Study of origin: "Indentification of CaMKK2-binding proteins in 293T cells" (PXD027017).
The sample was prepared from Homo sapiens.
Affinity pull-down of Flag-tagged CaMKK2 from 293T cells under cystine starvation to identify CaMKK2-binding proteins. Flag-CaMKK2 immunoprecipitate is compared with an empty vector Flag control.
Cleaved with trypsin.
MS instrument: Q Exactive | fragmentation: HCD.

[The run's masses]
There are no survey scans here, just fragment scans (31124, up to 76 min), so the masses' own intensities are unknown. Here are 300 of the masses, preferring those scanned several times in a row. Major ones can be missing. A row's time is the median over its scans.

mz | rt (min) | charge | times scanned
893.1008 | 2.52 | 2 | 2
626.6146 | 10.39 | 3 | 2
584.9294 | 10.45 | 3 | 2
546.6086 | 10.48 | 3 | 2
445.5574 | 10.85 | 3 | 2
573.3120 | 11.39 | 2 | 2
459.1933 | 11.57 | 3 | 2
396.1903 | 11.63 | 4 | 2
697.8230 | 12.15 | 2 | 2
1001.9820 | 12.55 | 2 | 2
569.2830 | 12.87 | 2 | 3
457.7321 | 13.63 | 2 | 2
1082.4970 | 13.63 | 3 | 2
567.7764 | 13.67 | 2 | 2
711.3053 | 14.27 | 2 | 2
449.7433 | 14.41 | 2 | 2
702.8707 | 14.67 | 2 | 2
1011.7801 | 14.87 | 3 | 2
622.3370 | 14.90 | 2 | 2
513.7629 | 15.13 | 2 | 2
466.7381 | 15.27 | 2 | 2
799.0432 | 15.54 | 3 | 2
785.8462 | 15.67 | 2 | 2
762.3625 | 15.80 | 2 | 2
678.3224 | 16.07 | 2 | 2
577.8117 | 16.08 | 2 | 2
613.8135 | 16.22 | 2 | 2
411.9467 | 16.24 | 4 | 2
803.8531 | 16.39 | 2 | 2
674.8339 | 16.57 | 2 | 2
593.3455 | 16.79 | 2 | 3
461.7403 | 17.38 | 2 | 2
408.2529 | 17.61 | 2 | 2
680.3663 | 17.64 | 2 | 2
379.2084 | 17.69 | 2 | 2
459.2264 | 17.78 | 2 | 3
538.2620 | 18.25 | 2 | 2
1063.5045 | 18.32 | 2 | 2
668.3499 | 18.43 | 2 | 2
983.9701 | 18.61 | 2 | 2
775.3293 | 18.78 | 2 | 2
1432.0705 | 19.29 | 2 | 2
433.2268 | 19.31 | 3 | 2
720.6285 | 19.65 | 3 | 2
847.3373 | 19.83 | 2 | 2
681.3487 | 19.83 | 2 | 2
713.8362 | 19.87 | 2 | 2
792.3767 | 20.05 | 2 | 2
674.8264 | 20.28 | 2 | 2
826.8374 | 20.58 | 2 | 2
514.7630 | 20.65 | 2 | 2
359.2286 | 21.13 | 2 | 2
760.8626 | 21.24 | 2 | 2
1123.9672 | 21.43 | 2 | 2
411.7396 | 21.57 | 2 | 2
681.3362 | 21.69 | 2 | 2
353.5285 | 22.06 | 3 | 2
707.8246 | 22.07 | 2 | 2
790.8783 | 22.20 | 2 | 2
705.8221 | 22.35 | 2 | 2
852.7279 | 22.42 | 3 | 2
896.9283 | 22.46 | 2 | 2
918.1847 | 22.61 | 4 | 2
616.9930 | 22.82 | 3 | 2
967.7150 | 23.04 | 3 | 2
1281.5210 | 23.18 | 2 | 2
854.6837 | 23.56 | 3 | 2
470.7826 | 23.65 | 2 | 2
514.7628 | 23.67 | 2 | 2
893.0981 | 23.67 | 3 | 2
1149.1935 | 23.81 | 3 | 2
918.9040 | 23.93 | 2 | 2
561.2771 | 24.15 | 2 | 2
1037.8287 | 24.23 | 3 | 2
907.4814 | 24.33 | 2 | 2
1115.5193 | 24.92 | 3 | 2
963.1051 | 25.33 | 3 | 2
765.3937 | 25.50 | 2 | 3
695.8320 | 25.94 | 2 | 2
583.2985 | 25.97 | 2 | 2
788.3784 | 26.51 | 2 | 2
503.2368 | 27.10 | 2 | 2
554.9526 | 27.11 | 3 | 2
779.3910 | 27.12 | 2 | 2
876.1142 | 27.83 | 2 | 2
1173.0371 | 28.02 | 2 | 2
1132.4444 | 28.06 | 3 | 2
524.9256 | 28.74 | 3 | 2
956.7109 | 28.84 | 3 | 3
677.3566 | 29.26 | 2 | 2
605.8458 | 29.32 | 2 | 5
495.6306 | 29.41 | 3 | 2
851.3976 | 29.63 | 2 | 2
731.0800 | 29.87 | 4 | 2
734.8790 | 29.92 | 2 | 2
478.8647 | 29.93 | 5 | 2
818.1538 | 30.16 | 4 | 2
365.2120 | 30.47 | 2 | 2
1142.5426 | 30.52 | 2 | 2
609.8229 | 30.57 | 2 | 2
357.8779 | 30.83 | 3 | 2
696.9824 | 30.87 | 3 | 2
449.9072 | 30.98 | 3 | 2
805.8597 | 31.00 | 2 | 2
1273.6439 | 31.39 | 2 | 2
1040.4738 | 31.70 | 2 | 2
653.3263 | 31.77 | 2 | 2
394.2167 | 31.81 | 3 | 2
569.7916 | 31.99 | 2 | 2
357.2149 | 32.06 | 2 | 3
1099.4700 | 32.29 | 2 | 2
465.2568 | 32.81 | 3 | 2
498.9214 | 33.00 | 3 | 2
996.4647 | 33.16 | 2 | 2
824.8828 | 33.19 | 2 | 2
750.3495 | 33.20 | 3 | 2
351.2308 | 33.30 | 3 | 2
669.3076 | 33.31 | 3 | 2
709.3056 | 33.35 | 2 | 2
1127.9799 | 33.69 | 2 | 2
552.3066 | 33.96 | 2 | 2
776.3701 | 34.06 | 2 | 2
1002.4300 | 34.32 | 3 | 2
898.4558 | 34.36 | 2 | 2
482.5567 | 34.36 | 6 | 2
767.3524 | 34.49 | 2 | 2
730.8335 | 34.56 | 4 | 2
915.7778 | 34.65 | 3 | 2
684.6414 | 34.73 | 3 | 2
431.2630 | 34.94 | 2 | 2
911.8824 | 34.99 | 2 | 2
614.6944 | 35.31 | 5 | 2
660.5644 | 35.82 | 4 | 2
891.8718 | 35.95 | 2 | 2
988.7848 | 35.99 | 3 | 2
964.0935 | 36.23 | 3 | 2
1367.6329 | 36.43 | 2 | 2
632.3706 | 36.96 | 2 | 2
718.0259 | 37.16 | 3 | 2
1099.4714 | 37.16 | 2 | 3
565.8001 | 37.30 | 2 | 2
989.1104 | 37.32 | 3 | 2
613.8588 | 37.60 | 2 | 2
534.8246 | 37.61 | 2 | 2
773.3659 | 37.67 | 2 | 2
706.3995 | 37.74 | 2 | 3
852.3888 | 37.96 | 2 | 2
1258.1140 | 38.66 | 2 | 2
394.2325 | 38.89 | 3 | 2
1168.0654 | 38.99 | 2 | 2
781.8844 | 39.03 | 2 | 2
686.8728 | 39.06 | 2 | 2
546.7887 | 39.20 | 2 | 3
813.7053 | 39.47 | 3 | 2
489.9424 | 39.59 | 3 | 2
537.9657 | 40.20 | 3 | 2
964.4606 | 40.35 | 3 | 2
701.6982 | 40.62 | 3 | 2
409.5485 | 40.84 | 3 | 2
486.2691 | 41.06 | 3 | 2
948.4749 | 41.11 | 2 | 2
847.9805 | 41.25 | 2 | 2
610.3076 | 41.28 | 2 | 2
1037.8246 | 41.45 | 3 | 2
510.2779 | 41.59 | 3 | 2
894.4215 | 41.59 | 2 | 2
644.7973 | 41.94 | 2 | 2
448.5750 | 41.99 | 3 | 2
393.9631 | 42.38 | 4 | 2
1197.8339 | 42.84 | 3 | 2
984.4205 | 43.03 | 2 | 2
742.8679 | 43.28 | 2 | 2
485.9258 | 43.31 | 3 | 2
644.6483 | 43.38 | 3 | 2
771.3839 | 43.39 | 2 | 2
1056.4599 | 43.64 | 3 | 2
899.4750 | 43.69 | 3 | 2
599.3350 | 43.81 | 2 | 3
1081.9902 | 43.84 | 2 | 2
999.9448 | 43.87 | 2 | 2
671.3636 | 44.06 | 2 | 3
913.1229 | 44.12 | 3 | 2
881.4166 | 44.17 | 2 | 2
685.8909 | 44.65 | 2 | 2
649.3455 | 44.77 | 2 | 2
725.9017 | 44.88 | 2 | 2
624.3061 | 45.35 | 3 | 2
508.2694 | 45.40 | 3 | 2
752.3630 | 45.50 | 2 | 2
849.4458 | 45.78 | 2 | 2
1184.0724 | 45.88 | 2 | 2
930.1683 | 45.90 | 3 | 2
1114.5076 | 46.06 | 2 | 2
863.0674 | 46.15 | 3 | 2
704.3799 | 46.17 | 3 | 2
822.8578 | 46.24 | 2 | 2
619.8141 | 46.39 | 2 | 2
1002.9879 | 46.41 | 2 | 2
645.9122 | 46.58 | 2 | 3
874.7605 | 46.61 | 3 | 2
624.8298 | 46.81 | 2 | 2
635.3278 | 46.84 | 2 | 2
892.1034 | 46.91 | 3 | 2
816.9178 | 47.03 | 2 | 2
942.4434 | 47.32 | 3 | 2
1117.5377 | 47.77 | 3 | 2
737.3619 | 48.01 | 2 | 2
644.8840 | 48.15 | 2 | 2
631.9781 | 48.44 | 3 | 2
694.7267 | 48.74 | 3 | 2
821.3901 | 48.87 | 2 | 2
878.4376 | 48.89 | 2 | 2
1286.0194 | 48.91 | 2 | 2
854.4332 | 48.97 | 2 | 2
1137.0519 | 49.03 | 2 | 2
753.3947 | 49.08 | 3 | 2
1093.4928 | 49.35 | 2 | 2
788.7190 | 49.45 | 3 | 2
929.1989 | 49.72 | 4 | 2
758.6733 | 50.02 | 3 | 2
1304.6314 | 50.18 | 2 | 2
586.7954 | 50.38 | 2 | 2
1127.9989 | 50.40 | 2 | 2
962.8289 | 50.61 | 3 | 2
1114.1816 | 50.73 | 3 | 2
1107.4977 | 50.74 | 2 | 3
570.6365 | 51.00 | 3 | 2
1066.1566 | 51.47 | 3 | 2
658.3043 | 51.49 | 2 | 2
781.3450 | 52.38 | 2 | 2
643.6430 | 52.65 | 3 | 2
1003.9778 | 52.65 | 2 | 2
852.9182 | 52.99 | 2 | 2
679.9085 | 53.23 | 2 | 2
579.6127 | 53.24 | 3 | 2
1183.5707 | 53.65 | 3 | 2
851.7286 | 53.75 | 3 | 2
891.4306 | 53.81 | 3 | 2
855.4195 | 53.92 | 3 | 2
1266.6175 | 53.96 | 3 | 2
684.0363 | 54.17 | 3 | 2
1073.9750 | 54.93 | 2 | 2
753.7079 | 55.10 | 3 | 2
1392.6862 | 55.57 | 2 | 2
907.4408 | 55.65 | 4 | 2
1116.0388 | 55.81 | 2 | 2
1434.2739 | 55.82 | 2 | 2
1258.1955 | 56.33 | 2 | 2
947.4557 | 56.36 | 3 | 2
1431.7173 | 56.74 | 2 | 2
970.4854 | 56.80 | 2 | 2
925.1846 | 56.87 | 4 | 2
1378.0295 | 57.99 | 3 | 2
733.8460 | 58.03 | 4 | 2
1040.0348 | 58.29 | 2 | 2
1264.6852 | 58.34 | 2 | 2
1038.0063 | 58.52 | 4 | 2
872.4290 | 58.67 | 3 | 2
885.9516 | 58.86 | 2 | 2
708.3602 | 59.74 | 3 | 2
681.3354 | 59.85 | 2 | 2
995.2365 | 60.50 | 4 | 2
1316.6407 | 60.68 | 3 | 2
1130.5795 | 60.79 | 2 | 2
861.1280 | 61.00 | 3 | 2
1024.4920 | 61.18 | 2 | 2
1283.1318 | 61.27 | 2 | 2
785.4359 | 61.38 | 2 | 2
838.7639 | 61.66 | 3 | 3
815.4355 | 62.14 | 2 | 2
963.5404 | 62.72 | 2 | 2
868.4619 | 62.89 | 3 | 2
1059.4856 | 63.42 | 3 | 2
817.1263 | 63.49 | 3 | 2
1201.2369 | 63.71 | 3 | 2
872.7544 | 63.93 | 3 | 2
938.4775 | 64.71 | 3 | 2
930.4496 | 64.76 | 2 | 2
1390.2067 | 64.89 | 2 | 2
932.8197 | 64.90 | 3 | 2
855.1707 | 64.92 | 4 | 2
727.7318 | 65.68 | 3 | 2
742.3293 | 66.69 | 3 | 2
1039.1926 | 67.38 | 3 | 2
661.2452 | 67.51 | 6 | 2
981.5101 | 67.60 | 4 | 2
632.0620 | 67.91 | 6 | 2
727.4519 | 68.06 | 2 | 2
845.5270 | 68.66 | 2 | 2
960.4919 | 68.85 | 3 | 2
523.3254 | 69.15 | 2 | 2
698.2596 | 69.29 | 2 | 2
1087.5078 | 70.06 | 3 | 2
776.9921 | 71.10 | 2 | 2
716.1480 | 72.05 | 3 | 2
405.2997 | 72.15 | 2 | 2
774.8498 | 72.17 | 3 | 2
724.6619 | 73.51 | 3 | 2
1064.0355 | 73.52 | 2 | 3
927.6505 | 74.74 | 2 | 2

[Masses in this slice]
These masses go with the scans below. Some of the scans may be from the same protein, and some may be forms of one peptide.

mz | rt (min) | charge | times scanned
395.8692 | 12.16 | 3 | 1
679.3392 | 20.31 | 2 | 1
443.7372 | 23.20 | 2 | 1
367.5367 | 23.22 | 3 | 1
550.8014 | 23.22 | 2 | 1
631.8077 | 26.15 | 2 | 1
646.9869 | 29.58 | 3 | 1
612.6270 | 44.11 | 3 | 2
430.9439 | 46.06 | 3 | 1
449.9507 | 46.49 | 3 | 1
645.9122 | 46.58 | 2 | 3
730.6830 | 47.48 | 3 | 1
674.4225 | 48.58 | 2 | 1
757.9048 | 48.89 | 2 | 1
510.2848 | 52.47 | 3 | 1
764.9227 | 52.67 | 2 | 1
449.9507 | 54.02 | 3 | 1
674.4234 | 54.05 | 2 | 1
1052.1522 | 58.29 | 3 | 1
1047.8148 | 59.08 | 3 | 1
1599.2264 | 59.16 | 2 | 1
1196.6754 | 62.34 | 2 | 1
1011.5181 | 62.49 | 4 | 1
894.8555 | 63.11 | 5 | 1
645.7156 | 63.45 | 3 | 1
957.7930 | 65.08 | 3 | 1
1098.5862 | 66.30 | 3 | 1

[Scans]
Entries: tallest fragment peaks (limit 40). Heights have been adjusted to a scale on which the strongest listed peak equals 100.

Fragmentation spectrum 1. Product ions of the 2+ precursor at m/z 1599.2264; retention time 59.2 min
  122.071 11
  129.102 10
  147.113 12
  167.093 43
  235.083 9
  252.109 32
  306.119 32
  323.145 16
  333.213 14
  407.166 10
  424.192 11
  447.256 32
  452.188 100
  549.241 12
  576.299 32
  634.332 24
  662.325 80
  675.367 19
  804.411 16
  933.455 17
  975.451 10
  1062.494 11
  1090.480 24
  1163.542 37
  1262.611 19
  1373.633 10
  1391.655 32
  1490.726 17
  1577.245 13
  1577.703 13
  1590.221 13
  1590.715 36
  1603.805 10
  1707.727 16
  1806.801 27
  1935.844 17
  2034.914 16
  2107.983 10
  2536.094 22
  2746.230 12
Marked peaks: 129.10 -> y1-H2O+, 147.11 -> y1+, 167.09 -> a1+, 252.11 -> b2+, 323.15 -> b3+, 333.21 -> y3+, 424.19 -> a4+, 447.26 -> y4+, 452.19 -> b4+, 549.24 -> b5+, 576.30 -> y5+, 634.33 -> a6+, 662.33 -> b6+, 675.37 -> y6+, 804.41 -> y7+, 933.46 -> y8+, 975.45 -> b9+, 1062.49 -> y9+, 1090.48 -> b10+, 1163.54 -> y10+, 1262.61 -> y11+, 1373.63 -> y24++, 1391.66 -> y12+, 1490.73 -> y13+, 1590.22 -> precursor-H2O++, 1590.72 -> precursor-NH3++, 1603.81 -> y14+, 1707.73 -> b15+, 1806.80 -> b16+, 1935.84 -> b17+, 2034.91 -> b18+, 2107.98 -> y18+
Match: [+57.0215]-HGAEPLPSEDENC[+57.0215]TLVEVTEEEVENSVK
Match confidence: toss-up
Alternatives: H[+57.0215]GAEPLPSEDENC[+57.0215]TLVEVTEEEVENSVK [long shot]
From: Calcium/calmodulin-dependent protein kinase kinase 2 (CAMKK2, Q96RR4), if the peptide is right

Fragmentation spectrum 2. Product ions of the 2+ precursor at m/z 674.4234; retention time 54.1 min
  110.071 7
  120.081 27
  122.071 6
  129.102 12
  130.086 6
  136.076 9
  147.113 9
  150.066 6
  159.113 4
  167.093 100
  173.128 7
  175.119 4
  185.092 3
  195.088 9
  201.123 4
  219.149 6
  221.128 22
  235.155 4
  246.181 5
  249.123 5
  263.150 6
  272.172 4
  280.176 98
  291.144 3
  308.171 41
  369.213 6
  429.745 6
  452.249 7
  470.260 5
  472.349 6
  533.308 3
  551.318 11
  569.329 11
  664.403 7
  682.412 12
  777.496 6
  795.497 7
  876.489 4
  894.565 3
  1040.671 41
Marked peaks: 110.07 -> Imm-H, 129.10 -> y1-H2O+, 130.09 -> y1-NH3+, 147.11 -> y1+, 167.09 -> a1+, 173.13 -> SL-CO internal, 185.09 -> PS internal, 195.09 -> b1+, 201.12 -> SL internal, 246.18 -> y2+, 280.18 -> a2+, 308.17 -> b2+, 369.21 -> PSLA internal, 429.75 -> b8-H2O++, 470.26 -> PSLAT internal, 472.35 -> y4+, 569.33 -> PSLATV internal, 876.49 -> b8+, 1040.67 -> y10+
Match: [+57.0215]-HIPSLATVILVK
Match confidence: long shot
Alternatives: H[+57.0215]IPSLATVILVK [long shot]
From: Calcium/calmodulin-dependent protein kinase kinase 2 (CAMKK2, Q96RR4), if the peptide is right

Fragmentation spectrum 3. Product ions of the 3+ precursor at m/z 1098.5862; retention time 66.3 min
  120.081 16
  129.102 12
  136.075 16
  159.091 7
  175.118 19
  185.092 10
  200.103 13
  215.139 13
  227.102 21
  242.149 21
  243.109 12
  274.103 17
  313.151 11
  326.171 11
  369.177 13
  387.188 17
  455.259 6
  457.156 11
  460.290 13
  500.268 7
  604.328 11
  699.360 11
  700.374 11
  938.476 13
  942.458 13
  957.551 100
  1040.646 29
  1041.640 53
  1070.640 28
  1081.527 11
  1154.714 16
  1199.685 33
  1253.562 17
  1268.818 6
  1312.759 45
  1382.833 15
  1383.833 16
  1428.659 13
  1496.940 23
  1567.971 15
Marked peaks: 159.09 -> Imm-W, 175.12 -> y1+, 460.29 -> y4+, 942.46 -> b9+, 957.55 -> y8+, 1070.64 -> y9+, 1199.69 -> y10+, 1312.76 -> y11+, 1428.66 -> b13+
Match: GEGQLTNLELDEEVLQNVLELPTWLAITR
Match confidence: very likely
From: Bridge-like lipid transfer protein family member 3A (BLTP3A, Q6BDS2)

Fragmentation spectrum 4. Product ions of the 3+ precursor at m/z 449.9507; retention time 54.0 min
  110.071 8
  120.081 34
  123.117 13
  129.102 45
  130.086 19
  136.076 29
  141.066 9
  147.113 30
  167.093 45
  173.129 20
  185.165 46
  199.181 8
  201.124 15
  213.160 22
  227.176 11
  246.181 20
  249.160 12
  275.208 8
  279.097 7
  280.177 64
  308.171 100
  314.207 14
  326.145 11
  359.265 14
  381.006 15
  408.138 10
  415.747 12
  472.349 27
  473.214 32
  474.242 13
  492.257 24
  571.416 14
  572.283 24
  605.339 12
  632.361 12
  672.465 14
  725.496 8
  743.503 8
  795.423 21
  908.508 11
Marked peaks: 110.07 -> Imm-H, 129.10 -> y1-H2O+, 130.09 -> y1-NH3+, 147.11 -> y1+, 167.09 -> a1+, 173.13 -> SL-CO internal, 185.17 -> VI-CO internal, 199.18 -> IL-CO internal, 201.12 -> SL internal, 213.16 -> VI internal, 227.18 -> IL internal, 246.18 -> y2+, 280.18 -> a2+, 308.17 -> b2+, 314.21 -> TVI internal, 359.27 -> y3+, 472.35 -> y4+, 474.24 -> b4-H2O+, 492.26 -> b4+, 571.42 -> y5+, 605.34 -> b5+, 672.47 -> y6+, 725.50 -> y7-H2O+, 743.50 -> y7+
Match: [+57.0215]-HIPSLATVILVK
Match confidence: toss-up
Alternatives: H[+57.0215]IPSLATVILVK [long shot]
From: Calcium/calmodulin-dependent protein kinase kinase 2 (CAMKK2, Q96RR4), if the peptide is right

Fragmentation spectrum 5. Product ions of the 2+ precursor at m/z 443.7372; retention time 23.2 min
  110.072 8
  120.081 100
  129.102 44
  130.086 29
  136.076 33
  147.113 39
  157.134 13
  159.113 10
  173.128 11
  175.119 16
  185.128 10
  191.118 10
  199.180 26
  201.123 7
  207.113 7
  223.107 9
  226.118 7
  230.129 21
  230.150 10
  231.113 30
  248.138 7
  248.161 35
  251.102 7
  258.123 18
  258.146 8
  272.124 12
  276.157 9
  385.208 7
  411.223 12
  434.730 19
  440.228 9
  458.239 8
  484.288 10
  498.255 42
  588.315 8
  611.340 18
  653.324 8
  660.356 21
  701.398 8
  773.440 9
Marked peaks: 120.08 -> Imm-F, 129.10 -> y1-H2O+, 130.09 -> y1-NH3+, 136.08 -> Imm-Y, 147.11 -> y1+, 173.13 -> IS-CO internal, 201.12 -> IS internal, 223.11 -> SY-CO internal, 230.15 -> y2-H2O+, 248.14 -> a2+, 248.16 -> y2+, 251.10 -> SY internal, 258.12 -> b2-H2O+, 411.22 -> y3+, 434.73 -> precursor-H2O++, 458.24 -> b4-H2O+, 498.26 -> y4+, 611.34 -> y5+
Match: QFISYTK
Match confidence: near certain
From: Protein KTI12 homolog (KTI12, Q96EK9)

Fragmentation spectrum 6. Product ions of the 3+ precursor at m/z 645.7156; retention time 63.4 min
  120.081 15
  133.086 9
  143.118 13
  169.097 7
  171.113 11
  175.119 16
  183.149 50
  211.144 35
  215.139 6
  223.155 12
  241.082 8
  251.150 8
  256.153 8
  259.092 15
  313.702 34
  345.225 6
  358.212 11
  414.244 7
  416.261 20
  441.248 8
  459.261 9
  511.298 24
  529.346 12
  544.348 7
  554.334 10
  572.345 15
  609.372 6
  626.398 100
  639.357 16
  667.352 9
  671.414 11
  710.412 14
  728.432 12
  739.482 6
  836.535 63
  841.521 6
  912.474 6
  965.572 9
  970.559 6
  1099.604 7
Marked peaks: 120.08 -> Imm-F, 143.12 -> GL-CO internal, 171.11 -> GL internal, 175.12 -> y1+, 183.15 -> a2+, 211.14 -> b2+, 215.14 -> TL internal, 241.08 -> EE-H2O internal, 259.09 -> EE internal, 313.70 -> y6++, 345.23 -> y3+, 358.21 -> b3+, 416.26 -> y4+, 441.25 -> b4-H2O+, 459.26 -> b4+, 529.35 -> y5+, 544.35 -> a5+, 554.33 -> b5-H2O+, 572.35 -> b5+, 609.37 -> y6-NH3+, 626.40 -> y6+, 671.41 -> b6+, 728.43 -> b7+, 739.48 -> y7+, 836.54 -> y8+, 841.52 -> b8+, 965.57 -> y9+, 970.56 -> b9+, 1099.60 -> b10+
Match: PLFTLVGLEEPLPLAGIR
Match confidence: near certain
From: Protein KTI12 homolog (KTI12, Q96EK9)

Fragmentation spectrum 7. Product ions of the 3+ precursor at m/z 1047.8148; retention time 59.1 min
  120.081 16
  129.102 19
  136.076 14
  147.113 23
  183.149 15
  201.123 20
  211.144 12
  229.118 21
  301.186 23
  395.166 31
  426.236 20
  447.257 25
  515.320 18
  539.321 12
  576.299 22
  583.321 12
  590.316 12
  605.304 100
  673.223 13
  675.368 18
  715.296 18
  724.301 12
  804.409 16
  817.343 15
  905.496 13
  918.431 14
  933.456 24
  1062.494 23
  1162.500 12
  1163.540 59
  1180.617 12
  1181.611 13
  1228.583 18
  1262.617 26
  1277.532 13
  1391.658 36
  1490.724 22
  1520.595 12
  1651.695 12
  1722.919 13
Marked peaks: 129.10 -> y1-H2O+, 147.11 -> y1+, 183.15 -> PL-CO internal, 201.12 -> VT internal, 211.14 -> PL internal, 229.12 -> VE internal, 395.17 -> b4+, 447.26 -> y4+, 576.30 -> y5+, 605.30 -> b6+, 675.37 -> y6+, 804.41 -> y7+, 817.34 -> b15-H2O++, 918.43 -> b9+, 933.46 -> y8+, 1062.49 -> y9+, 1162.50 -> b11+, 1163.54 -> y10+, 1262.62 -> y11+, 1277.53 -> b12+, 1391.66 -> y12+, 1490.72 -> y13+, 1520.60 -> b14-H2O+, 1651.70 -> b15+
Match: HGAEPLPSEDEN[+0.9840]C[+57.0215]TLVEVTEEEVENSVK
Match confidence: very likely
Alternatives: HGAEPLPSEDENC[+57.0215]TLVEVTEEEVENSVK isolated at M+1 [long shot]
From: Calcium/calmodulin-dependent protein kinase kinase 2 (CAMKK2, Q96RR4)

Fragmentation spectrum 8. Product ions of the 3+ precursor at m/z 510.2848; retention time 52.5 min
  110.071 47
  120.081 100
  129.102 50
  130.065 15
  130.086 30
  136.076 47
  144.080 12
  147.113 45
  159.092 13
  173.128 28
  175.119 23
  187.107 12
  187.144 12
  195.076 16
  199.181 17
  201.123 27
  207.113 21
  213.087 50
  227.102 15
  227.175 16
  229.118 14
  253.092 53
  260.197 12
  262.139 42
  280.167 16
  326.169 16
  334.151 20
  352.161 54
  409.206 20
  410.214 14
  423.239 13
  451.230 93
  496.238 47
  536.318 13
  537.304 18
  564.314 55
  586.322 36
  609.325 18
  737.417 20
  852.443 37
Marked peaks: 110.07 -> Imm-H, 129.10 -> y1-H2O+, 130.09 -> y1-NH3+, 136.08 -> Imm-Y, 147.11 -> y1+, 173.13 -> SL-CO internal, 199.18 -> IL-CO internal, 201.12 -> SL internal, 227.18 -> IL internal, 229.12 -> LD internal, 253.09 -> b2+, 260.20 -> y2+, 334.15 -> b3-H2O+, 352.16 -> b3+, 451.23 -> b4+, 536.32 -> a5+, 537.30 -> y4+, 564.31 -> b5+, 737.42 -> y6+, 852.44 -> y7+
Match: HDVVILDSLNYIK
Match confidence: near certain
From: Protein KTI12 homolog (KTI12, Q96EK9)

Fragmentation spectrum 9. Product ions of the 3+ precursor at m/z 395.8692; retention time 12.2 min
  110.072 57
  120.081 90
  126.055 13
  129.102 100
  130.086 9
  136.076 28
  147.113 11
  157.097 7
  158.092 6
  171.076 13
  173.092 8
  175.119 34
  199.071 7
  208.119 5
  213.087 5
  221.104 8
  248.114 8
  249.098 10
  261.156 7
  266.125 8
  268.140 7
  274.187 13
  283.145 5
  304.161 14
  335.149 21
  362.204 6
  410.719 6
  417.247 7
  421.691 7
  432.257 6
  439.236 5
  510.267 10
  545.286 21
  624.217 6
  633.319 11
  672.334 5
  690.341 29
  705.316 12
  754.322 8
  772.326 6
Marked peaks: 158.09 -> y1-NH3+, 175.12 -> y1+, 208.12 -> y3-NH3++, 268.14 -> b2+, 304.16 -> y2+, 432.26 -> y3+, 510.27 -> b4+
Match: [-17.0265]-QRLEEDKER
Match confidence: very likely
From: Ensconsin (MAP7, Q14244)

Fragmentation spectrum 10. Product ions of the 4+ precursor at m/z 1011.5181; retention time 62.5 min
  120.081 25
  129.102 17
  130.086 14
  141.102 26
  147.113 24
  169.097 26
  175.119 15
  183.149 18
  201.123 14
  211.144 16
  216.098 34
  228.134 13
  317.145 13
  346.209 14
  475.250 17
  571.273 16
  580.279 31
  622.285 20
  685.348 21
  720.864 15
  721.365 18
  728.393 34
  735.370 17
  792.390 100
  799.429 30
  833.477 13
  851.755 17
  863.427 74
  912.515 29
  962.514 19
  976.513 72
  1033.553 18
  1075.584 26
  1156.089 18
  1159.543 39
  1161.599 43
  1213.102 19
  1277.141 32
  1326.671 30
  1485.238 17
Marked peaks: 120.08 -> Imm-F, 129.10 -> y1-H2O+, 130.09 -> y1-NH3+, 141.10 -> a2+, 147.11 -> y1+, 169.10 -> b2+, 183.15 -> PL-CO internal, 201.12 -> VT internal, 211.14 -> PL internal, 216.10 -> QS internal, 228.13 -> QV internal, 317.15 -> QST internal, 346.21 -> y3+, 475.25 -> y4+, 571.27 -> b11-H2O++, 580.28 -> b11++, 622.29 -> y5+, 685.35 -> b13++, 720.86 -> b14++, 721.37 -> b14++ isotope, 728.39 -> y7-CH4SO+, 735.37 -> y6+, 792.39 -> y7+, 799.43 -> y8-CH4SO+, 851.76 -> b24+++, 863.43 -> y8+, 912.52 -> y9-CH4SO+, 976.51 -> y9+, 1075.58 -> y10+, 1159.54 -> b11+, 1213.10 -> b23++, 1277.14 -> b24++, 1326.67 -> b25++
Match: APPPHQSTQSQPLASGSFLHQLDQVTSQVLAGLM[+15.9949]EAQK
Match confidence: very likely
From: Protein KTI12 homolog (KTI12, Q96EK9)

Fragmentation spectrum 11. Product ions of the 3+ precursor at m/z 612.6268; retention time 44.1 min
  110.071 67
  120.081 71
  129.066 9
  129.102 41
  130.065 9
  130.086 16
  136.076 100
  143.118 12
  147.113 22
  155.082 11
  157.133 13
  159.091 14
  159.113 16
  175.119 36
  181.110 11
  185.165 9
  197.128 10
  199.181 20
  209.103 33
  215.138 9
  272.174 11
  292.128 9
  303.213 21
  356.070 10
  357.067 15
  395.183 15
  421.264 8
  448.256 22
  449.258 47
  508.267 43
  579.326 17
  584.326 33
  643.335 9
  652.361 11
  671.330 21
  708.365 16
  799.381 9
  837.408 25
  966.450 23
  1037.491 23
Marked peaks: 110.07 -> Imm-H, 120.08 -> Imm-F, 136.08 -> Imm-Y, 159.09 -> Imm-W, 175.12 -> y1+, 181.11 -> a2+, 209.10 -> b2+, 292.13 -> YQ internal, 303.21 -> y2+, 395.18 -> b3+, 508.27 -> b4+, 579.33 -> y4+, 643.34 -> a5+, 671.33 -> b5+, 708.37 -> y5+, 799.38 -> b6+, 837.41 -> y6+, 966.45 -> y7+, 1037.49 -> y8+
Match: HAWLYQAEEEFEKR
Match confidence: near certain
From: Splicing factor ESS-2 homolog (ESS2, Q96DF8)

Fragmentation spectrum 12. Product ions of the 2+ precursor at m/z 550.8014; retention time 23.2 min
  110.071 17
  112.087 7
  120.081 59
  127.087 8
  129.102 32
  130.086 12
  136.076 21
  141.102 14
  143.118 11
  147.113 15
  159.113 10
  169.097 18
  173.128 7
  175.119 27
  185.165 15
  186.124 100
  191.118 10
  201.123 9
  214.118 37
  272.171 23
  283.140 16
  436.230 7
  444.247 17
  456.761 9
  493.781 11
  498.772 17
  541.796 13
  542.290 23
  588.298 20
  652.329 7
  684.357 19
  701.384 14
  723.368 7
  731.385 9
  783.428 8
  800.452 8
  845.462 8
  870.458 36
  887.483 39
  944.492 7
Marked peaks: 112.09 -> Imm-R-NH3, 175.12 -> y1+, 186.12 -> a2+, 214.12 -> b2+, 272.17 -> y2+, 283.14 -> b3-H2O+, 444.25 -> y7++, 493.78 -> y8++, 541.80 -> precursor-H2O++, 542.29 -> precursor-NH3++, 684.36 -> y5-NH3+, 701.38 -> y5+, 783.43 -> y6-NH3+, 800.45 -> y6+, 870.46 -> y7-NH3+, 887.48 -> y7+
Match: NVSVSWRPR
Match confidence: near certain
From: Protein KTI12 homolog (KTI12, Q96EK9)

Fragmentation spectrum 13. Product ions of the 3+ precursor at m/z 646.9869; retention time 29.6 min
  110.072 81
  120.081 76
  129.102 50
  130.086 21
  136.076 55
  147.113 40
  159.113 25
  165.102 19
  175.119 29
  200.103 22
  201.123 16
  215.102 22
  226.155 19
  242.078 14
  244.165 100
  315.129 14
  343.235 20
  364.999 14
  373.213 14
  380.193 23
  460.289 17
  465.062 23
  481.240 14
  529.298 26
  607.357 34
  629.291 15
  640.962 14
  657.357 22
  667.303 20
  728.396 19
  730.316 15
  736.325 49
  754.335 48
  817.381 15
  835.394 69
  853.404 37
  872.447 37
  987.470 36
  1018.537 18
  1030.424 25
Marked peaks: 110.07 -> Imm-H, 129.10 -> y1-H2O+, 130.09 -> y1-NH3+, 147.11 -> y1+, 200.10 -> AQ internal, 215.10 -> VN[+0.9840] internal, 226.16 -> y2-H2O+, 244.17 -> y2+, 315.13 -> QAD internal, 343.24 -> y3+, 380.19 -> b3+, 481.24 -> b4+, 529.30 -> y5+, 657.36 -> y6+, 667.30 -> b6+, 728.40 -> y7+, 736.33 -> b7-H2O+, 754.34 -> b7+, 835.39 -> b8-H2O+, 853.40 -> b8+, 872.45 -> y9+, 987.47 -> y10+
Match: ELHTADSVVN[+0.9840]GSAQADVPK
Match confidence: near certain
From: Protein KTI12 homolog (KTI12, Q96EK9)

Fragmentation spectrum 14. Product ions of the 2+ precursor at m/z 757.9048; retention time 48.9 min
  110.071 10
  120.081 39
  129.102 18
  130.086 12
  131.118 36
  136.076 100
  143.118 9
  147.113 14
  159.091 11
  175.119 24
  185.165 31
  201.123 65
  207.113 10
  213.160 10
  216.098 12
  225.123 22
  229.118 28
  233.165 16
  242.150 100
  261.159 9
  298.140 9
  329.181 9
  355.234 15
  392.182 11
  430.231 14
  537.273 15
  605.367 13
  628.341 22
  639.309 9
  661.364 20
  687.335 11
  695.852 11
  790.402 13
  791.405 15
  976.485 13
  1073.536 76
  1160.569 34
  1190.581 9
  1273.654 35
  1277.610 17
Marked peaks: 159.09 -> Imm-W, 175.12 -> y1+, 225.12 -> b2-NH3+, 242.15 -> b2+, 329.18 -> QLS internal, 355.23 -> b3+, 537.27 -> y9++, 661.36 -> y6+, 790.40 -> y7+, 976.49 -> y8+, 1073.54 -> y9+, 1160.57 -> y10+, 1273.65 -> y11+
Match: LQLSPWESSVVNR
Match confidence: near certain
From: Ensconsin (MAP7, Q14244)

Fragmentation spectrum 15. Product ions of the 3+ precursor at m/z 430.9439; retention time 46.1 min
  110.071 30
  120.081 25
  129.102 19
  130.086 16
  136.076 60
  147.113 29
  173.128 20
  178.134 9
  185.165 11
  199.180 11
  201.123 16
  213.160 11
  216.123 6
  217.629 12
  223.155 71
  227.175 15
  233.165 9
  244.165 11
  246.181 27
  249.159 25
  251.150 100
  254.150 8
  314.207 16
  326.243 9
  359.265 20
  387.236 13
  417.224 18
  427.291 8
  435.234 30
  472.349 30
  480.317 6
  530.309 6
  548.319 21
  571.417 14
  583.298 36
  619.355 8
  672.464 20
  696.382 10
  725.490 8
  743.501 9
Marked peaks: 110.07 -> Imm-H, 129.10 -> y1-H2O+, 130.09 -> y1-NH3+, 147.11 -> y1+, 173.13 -> SL-CO internal, 185.17 -> VI-CO internal, 199.18 -> IL-CO internal, 201.12 -> SL internal, 213.16 -> VI internal, 223.16 -> a2+, 227.18 -> IL internal, 246.18 -> y2+, 251.15 -> b2+, 314.21 -> TVI internal, 326.24 -> VIL internal, 359.27 -> y3+, 417.22 -> b4-H2O+, 427.29 -> TVIL internal, 435.23 -> b4+, 472.35 -> y4+, 530.31 -> b5-H2O+, 548.32 -> b5+, 571.42 -> y5+, 619.36 -> b6+, 672.46 -> y6+, 725.49 -> y7-H2O+, 743.50 -> y7+
Match: HIPSLATVILVK
Match confidence: near certain
From: Calcium/calmodulin-dependent protein kinase kinase 2 (CAMKK2, Q96RR4)

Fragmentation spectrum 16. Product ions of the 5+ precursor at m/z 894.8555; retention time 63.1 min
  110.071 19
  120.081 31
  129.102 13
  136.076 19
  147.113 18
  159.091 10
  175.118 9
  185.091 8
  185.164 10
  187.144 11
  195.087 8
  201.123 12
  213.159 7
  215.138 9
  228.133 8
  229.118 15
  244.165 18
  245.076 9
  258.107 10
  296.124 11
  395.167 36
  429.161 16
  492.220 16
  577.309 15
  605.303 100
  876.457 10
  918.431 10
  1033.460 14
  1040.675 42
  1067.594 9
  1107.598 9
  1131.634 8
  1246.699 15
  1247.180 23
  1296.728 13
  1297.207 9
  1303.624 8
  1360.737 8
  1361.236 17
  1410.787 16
Marked peaks: 110.07 -> Imm-H, 129.10 -> y1-H2O+, 147.11 -> y1+, 185.09 -> PS internal, 185.16 -> LV-CO internal, 187.14 -> TL-CO internal, 195.09 -> b2+, 201.12 -> VT internal, 213.16 -> LV internal, 215.14 -> TL internal, 229.12 -> VE internal, 245.08 -> ED internal, 258.11 -> GAE internal, 395.17 -> b4+, 429.16 -> PSED internal, 492.22 -> b5+, 577.31 -> a6+, 605.30 -> b6+, 918.43 -> b9+, 1033.46 -> b10+, 1040.68 -> y10+, 1067.59 -> y19++, 1247.18 -> y22++, 1296.73 -> y23++, 1361.24 -> y24++, 1410.79 -> y25++
Match: HGAEPLPSEDENC[+57.0215]TLVEVTEEEVENSVK[+58.0055]HIPSLATVILVK
Match confidence: long shot
From: Calcium/calmodulin-dependent protein kinase kinase 2 (CAMKK2, Q96RR4), if the peptide is right

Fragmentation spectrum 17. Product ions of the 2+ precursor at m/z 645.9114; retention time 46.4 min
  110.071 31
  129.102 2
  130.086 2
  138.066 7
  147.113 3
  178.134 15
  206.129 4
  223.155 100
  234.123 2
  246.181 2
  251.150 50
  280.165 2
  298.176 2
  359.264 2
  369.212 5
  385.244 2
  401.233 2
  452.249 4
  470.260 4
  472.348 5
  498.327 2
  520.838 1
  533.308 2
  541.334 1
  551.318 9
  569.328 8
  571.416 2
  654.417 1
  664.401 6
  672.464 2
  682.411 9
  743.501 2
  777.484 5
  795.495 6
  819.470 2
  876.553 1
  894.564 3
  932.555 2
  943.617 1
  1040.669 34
Same neutral mass as scan 15, at another charge and at about the same time. Shared peaks include scan 15's b2+, y1+, y2+, y3+, y4+, y5+, y6+ and y7+.
Marked peaks: 110.07 -> Imm-H, 129.10 -> y1-H2O+, 130.09 -> y1-NH3+, 147.11 -> y1+, 223.16 -> a2+, 246.18 -> y2+, 251.15 -> b2+, 280.17 -> IPS-H2O internal, 298.18 -> IPS internal, 359.26 -> y3+, 369.21 -> PSLA internal, 385.24 -> LATV internal, 401.23 -> b8-H2O++, 470.26 -> PSLAT internal, 472.35 -> y4+, 520.84 -> y10++, 569.33 -> PSLATV internal, 571.42 -> y5+, 672.46 -> y6+, 743.50 -> y7+, 819.47 -> b8+, 932.56 -> b9+, 943.62 -> y9+, 1040.67 -> y10+
Match: HIPSLATVILVK
Match confidence: near certain
From: Calcium/calmodulin-dependent protein kinase kinase 2 (CAMKK2, Q96RR4)

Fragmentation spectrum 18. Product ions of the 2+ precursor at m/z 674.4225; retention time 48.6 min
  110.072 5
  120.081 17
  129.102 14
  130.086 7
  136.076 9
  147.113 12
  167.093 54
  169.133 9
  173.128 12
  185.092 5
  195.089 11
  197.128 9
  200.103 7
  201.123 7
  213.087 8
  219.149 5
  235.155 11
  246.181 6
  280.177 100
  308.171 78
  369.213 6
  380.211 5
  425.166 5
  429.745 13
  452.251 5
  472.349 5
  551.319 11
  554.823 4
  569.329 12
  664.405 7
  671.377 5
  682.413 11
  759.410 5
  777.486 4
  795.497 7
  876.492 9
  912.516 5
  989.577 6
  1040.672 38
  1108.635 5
Marked peaks: 110.07 -> Imm-H, 129.10 -> y1-H2O+, 130.09 -> y1-NH3+, 147.11 -> y1+, 167.09 -> a1+, 173.13 -> SL-CO internal, 185.09 -> PS internal, 201.12 -> SL internal, 246.18 -> y2+, 280.18 -> a2+, 308.17 -> b2+, 369.21 -> PSLA internal, 380.21 -> b7-H2O++, 429.75 -> b8-H2O++, 472.35 -> y4+, 569.33 -> PSLATV internal, 759.41 -> b7-H2O+, 876.49 -> b8+, 989.58 -> b9+, 1040.67 -> y10+
Match: H[+57.0215]IPSLATVILVK
Match confidence: toss-up
Alternatives: [+57.0215]-HIPSLATVILVK [toss-up]
From: Calcium/calmodulin-dependent protein kinase kinase 2 (CAMKK2, Q96RR4)

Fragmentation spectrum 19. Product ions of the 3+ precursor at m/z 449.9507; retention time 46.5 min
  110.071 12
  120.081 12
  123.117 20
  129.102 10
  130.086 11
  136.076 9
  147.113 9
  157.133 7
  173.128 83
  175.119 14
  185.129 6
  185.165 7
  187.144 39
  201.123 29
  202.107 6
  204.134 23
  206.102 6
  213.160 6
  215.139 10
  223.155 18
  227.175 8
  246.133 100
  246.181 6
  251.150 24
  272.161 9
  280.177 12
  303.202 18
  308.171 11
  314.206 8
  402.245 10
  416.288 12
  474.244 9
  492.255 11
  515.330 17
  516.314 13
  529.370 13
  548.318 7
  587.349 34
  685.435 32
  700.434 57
Marked peaks: none made
Match: none found

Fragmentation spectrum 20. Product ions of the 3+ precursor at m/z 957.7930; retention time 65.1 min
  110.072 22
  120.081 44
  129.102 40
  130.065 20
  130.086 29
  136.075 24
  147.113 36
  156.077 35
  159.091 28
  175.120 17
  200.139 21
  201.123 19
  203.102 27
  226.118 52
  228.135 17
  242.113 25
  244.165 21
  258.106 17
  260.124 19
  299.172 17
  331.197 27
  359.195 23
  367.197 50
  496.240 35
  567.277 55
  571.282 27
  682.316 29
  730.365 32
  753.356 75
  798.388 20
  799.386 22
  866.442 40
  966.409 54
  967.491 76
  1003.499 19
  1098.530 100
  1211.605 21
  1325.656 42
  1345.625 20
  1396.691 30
Marked peaks: 110.07 -> Imm-H, 120.08 -> Imm-F, 136.08 -> Imm-Y, 156.08 -> y1+, 571.28 -> y5+, 966.41 -> b8+
Match: M[+15.9949]HPNNENLPQLANM[+15.9949]FLQYLSQSLH
Match confidence: toss-up
From: Protein KTI12 homolog (KTI12, Q96EK9), if the peptide is right

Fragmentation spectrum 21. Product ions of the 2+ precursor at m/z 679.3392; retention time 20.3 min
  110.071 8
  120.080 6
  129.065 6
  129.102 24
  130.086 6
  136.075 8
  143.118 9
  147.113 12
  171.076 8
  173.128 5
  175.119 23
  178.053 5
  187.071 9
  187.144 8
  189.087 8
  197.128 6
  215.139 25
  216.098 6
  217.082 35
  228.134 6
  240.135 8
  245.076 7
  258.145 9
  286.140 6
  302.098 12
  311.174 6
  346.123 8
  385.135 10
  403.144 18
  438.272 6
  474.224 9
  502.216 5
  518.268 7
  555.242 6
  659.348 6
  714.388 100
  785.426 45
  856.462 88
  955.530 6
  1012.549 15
Marked peaks: 129.07 -> GA internal, 175.12 -> y1+, 187.07 -> EG internal, 189.09 -> a2+, 197.13 -> PV internal, 217.08 -> b2+, 228.13 -> GVA internal, 240.14 -> AAP internal, 245.08 -> DE internal, 286.14 -> EGV internal, 302.10 -> DEG internal, 346.12 -> b3+, 385.14 -> b4-H2O+, 403.14 -> b4+, 502.22 -> b5+, 518.27 -> y6+, 555.24 -> b6-H2O+, 714.39 -> y8+, 785.43 -> y9+, 856.46 -> y10+, 955.53 -> y11+, 1012.55 -> y12+
Match: TDEGVAAPVSGGAAR
Match confidence: near certain
From: Bridge-like lipid transfer protein family member 3A (BLTP3A, Q6BDS2)

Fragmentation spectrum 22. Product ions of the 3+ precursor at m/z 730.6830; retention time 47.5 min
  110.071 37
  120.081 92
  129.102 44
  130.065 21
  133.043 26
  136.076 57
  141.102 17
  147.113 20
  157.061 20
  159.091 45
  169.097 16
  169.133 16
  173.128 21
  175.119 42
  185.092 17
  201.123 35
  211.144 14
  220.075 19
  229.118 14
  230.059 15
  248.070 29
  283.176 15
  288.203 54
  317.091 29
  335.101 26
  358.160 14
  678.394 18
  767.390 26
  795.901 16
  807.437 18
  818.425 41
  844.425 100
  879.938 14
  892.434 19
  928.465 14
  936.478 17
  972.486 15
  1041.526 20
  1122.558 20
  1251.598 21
Marked peaks: 133.04 -> a1+, 136.08 -> Imm-Y, 141.10 -> PA-CO internal, 159.09 -> Imm-W, 169.10 -> PA internal, 175.12 -> y1+, 185.09 -> SP internal, 220.08 -> a2+, 230.06 -> b2-H2O+, 248.07 -> b2+, 283.18 -> PGK internal, 288.20 -> y2+, 317.09 -> b3-H2O+, 335.10 -> b3+, 678.39 -> y5+, 767.39 -> y12++, 795.90 -> y13++, 807.44 -> y6+, 844.43 -> y14++, 879.94 -> y15++, 928.47 -> y16++, 936.48 -> y7+, 1122.56 -> y8+, 1251.60 -> y9+
Match: C[+57.0215]SSPAPGPGKEWEEYVQIR
Match confidence: near certain
From: Actin-histidine N-methyltransferase (SETD3, Q86TU7)

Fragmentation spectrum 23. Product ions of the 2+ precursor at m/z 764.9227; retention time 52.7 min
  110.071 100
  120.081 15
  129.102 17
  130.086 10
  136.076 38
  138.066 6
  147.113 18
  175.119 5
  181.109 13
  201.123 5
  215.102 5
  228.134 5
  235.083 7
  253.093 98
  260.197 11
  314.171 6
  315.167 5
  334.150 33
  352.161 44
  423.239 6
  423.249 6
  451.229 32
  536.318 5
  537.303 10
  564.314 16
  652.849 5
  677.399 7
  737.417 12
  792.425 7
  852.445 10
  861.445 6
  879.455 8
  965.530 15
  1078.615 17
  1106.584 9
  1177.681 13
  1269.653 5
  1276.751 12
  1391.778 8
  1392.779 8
The same neutral mass as scan 8, in a different charge state and at about the same time. Recurring here: that scan's b3+, b4+, b5+, y1+, y2+, y4+, y6+ and y7+.
Marked peaks: 110.07 -> Imm-H, 129.10 -> y1-H2O+, 130.09 -> y1-NH3+, 136.08 -> Imm-Y, 147.11 -> y1+, 201.12 -> SL internal, 215.10 -> DV internal, 228.13 -> LN internal, 235.08 -> b2-H2O+, 253.09 -> b2+, 260.20 -> y2+, 314.17 -> DVV internal, 315.17 -> SLN internal, 334.15 -> b3-H2O+, 352.16 -> b3+, 451.23 -> b4+, 536.32 -> a5+, 537.30 -> y4+, 564.31 -> b5+, 677.40 -> b6+, 737.42 -> y6+, 792.43 -> b7+, 852.45 -> y7+, 861.45 -> b8-H2O+, 879.46 -> b8+, 965.53 -> y8+, 1078.62 -> y9+, 1106.58 -> b10+, 1177.68 -> y10+, 1269.65 -> b11+, 1276.75 -> y11+, 1391.78 -> y12+, 1392.78 -> y12+ isotope
Match: HDVVILDSLNYIK
Match confidence: near certain
From: Protein KTI12 homolog (KTI12, Q96EK9)

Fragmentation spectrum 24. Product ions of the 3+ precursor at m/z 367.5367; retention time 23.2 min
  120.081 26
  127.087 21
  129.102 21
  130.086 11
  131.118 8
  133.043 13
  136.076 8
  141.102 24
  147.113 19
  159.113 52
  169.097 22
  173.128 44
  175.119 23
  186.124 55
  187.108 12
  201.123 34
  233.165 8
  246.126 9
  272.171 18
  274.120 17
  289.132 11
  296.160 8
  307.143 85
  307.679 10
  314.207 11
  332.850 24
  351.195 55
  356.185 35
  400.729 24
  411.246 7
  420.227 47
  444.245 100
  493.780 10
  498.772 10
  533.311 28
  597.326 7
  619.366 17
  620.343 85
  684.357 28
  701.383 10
The same neutral mass as scan 12, at another charge and at about the same time. Recurring here: that scan's y1+, y2+, y5+, y7++ and y8++.
Marked peaks: 175.12 -> y1+, 186.12 -> a2+, 272.17 -> y2+, 307.68 -> y4++, 351.20 -> y5++, 400.73 -> y6++, 411.25 -> y3-NH3+, 444.25 -> y7++, 493.78 -> y8++, 597.33 -> y4-NH3+, 684.36 -> y5-NH3+, 701.38 -> y5+
Match: NVSVSWRPR
Match confidence: near certain
From: Protein KTI12 homolog (KTI12, Q96EK9)

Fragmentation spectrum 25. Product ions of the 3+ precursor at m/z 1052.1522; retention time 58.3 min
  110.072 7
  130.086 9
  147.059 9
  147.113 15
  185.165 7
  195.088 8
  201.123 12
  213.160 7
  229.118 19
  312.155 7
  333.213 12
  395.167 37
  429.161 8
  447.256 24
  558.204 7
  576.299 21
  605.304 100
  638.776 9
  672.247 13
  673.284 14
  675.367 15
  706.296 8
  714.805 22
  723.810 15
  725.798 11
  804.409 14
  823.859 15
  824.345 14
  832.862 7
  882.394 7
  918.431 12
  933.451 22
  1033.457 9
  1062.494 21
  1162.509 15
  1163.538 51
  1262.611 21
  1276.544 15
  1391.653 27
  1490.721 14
Relative to scan 7, this peptide measures about 13.01 Da heavier. Recurring here: that scan's y6+, y7+, y8+, y9+, y10+, y11+, y12+ and y13+.
Marked peaks: 110.07 -> Imm-H, 130.09 -> y1-NH3+, 147.11 -> y1+, 185.17 -> LV-CO internal, 195.09 -> b2+, 201.12 -> VT internal, 213.16 -> LV internal, 229.12 -> VE internal, 333.21 -> y3+, 395.17 -> b4+, 429.16 -> PSED internal, 447.26 -> y4+, 558.20 -> PSEDE internal, 576.30 -> y5+, 605.30 -> b6+, 638.78 -> b12++, 672.25 -> PSEDEN internal, 675.37 -> y6+, 725.80 -> b13++, 804.41 -> y7+, 823.86 -> b15-H2O++, 824.35 -> b15-NH3++, 832.86 -> b15++, 882.39 -> b16++, 918.43 -> b9+, 933.45 -> y8+, 1033.46 -> b10+, 1062.49 -> y9+, 1162.51 -> b11+, 1163.54 -> y10+, 1262.61 -> y11+, 1276.54 -> b12+, 1391.65 -> y12+, 1490.72 -> y13+
Match: HGAEPLPSEDENC[+71.0371]TLVEVTEEEVENSVK
Match confidence: very likely
From: Calcium/calmodulin-dependent protein kinase kinase 2 (CAMKK2, Q96RR4)

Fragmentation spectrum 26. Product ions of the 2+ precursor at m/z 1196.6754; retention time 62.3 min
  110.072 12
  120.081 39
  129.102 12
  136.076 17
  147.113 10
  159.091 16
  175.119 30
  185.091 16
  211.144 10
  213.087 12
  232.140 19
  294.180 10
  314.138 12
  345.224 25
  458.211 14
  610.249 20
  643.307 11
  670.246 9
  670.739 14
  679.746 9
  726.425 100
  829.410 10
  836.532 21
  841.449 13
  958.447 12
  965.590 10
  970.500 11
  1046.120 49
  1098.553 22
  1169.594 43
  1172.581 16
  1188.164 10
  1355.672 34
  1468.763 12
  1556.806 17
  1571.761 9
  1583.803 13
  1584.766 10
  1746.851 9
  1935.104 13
Against scan 6, the neutral mass is about 457.21 Da heavier. Recurring here: scan 6's y1+, y3+ and y8+. Shifted by that mass: that scan's b10+ to 1556.81 (b13+ here).
Marked peaks: 120.08 -> Imm-F, 159.09 -> Imm-W, 175.12 -> y1+, 345.22 -> y3+, 458.21 -> b3+, 836.53 -> y8+, 1046.12 -> y19++, 1188.16 -> precursor-NH3++, 1556.81 -> b13+
Match: WDRPLFTLVGLEEPLPLAGIR
Match confidence: very likely
From: Protein KTI12 homolog (KTI12, Q96EK9)
Looks chimeric with: HDSEQDNSDNNTIFVQGLGENVTIESVADYFK [z=3] - 147.11 -> y1+, 294.18 -> y2+, 643.31 -> y5+, 829.41 -> y7+, 958.45 -> y8+, 1172.58 -> y10+, 1571.76 -> y14+

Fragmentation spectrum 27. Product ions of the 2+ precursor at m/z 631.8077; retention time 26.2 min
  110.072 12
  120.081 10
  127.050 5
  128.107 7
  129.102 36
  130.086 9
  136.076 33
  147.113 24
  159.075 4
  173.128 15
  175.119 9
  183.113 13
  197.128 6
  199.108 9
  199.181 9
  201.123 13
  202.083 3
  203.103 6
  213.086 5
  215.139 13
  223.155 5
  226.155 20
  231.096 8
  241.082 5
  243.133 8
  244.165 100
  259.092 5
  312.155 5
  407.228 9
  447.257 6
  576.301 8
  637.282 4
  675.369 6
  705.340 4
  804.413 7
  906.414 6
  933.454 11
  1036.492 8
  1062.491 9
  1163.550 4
Compared with scan 7, the neutral mass is about 1878.82 Da lighter. Recurring here: that scan's y1+, y4+, y5+, y6+, y7+, y8+, y9+ and y10+.
Marked peaks: 129.10 -> y1-H2O+, 130.09 -> y1-NH3+, 147.11 -> y1+, 173.13 -> a2+, 183.11 -> b2-H2O+, 201.12 -> b2+, 312.16 -> b3-H2O+, 447.26 -> y4+, 576.30 -> y5+, 675.37 -> y6+, 804.41 -> y7+, 933.45 -> y8+, 1062.49 -> y9+, 1163.55 -> y10+
Match: VTEEEVENSVK
Match confidence: near certain
From: Calcium/calmodulin-dependent protein kinase kinase 2 (CAMKK2, Q96RR4)

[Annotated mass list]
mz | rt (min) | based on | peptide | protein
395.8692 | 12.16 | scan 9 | [-17.0265]-QRLEEDKER | MAP7
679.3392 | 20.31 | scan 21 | TDEGVAAPVSGGAAR | BLTP3A
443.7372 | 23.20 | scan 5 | QFISYTK | KTI12
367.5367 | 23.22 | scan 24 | NVSVSWRPR | KTI12
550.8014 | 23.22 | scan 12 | NVSVSWRPR | KTI12
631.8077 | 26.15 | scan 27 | VTEEEVENSVK | CAMKK2
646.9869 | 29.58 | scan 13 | ELHTADSVVN[+0.9840]GSAQADVPK | KTI12
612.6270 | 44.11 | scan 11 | HAWLYQAEEEFEKR | ESS2
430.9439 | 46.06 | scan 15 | HIPSLATVILVK | CAMKK2
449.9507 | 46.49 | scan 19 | no label | -
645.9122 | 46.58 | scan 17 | HIPSLATVILVK | CAMKK2
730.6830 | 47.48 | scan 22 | C[+57.0215]SSPAPGPGKEWEEYVQIR | SETD3
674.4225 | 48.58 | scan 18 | H[+57.0215]IPSLATVILVK (site uncertain) | CAMKK2
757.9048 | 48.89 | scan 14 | LQLSPWESSVVNR | MAP7
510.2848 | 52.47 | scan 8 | HDVVILDSLNYIK | KTI12
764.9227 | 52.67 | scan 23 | HDVVILDSLNYIK | KTI12
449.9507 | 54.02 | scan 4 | [+57.0215]-HIPSLATVILVK (only a guess) | CAMKK2, if the peptide is right
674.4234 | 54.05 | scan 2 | [+57.0215]-HIPSLATVILVK (only a guess) | CAMKK2, if the peptide is right
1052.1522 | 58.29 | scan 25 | HGAEPLPSEDENC[+71.0371]TLVEVTEEEVENSVK | CAMKK2
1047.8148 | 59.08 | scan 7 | HGAEPLPSEDEN[+0.9840]C[+57.0215]TLVEVTEEEVENSVK | CAMKK2
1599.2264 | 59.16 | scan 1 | [+57.0215]-HGAEPLPSEDENC[+57.0215]TLVEVTEEEVENSVK (uncertain) | CAMKK2, if the peptide is right
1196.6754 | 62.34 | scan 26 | WDRPLFTLVGLEEPLPLAGIR | KTI12
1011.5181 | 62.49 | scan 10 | APPPHQSTQSQPLASGSFLHQLDQVTSQVLAGLM[+15.9949]EAQK | KTI12
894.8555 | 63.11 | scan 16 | HGAEPLPSEDENC[+57.0215]TLVEVTEEEVENSVK[+58.0055]HIPSLATVILVK (only a guess) | CAMKK2, if the peptide is right
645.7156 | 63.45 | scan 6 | PLFTLVGLEEPLPLAGIR | KTI12
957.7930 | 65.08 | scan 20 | M[+15.9949]HPNNENLPQLANM[+15.9949]FLQYLSQSLH (uncertain) | KTI12, if the peptide is right
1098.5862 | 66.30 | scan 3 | GEGQLTNLELDEEVLQNVLELPTWLAITR | BLTP3A

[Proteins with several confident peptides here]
- Scans 3 and 21: 2 peptides of Bridge-like lipid transfer protein family member 3A (BLTP3A, Q6BDS2). These scans cover residues 32-60 and 1078-1092 of its 1440 residues.
- Scans 5, 6, 8, 10, 12, 13, 23, 24 and 26: 7 peptides of Protein KTI12 homolog (KTI12, Q96EK9). These scans cover residues 73-85, 129-137, 154-172, 225-245, 253-290 and 324-330 of its 354 residues. Scan 20 may belong here too.
- Scans 7, 15, 17, 18, 25 and 27: 3 peptides of Calcium/calmodulin-dependent protein kinase kinase 2 (CAMKK2, Q96RR4). These scans cover residues 449-488 of its 588 residues. Scans 1, 2, 4 and 16 may belong here too.
- Scans 9 and 14: 2 peptides of Ensconsin (MAP7, Q14244). These scans cover residues 130-138 and 216-228 of its 749 residues.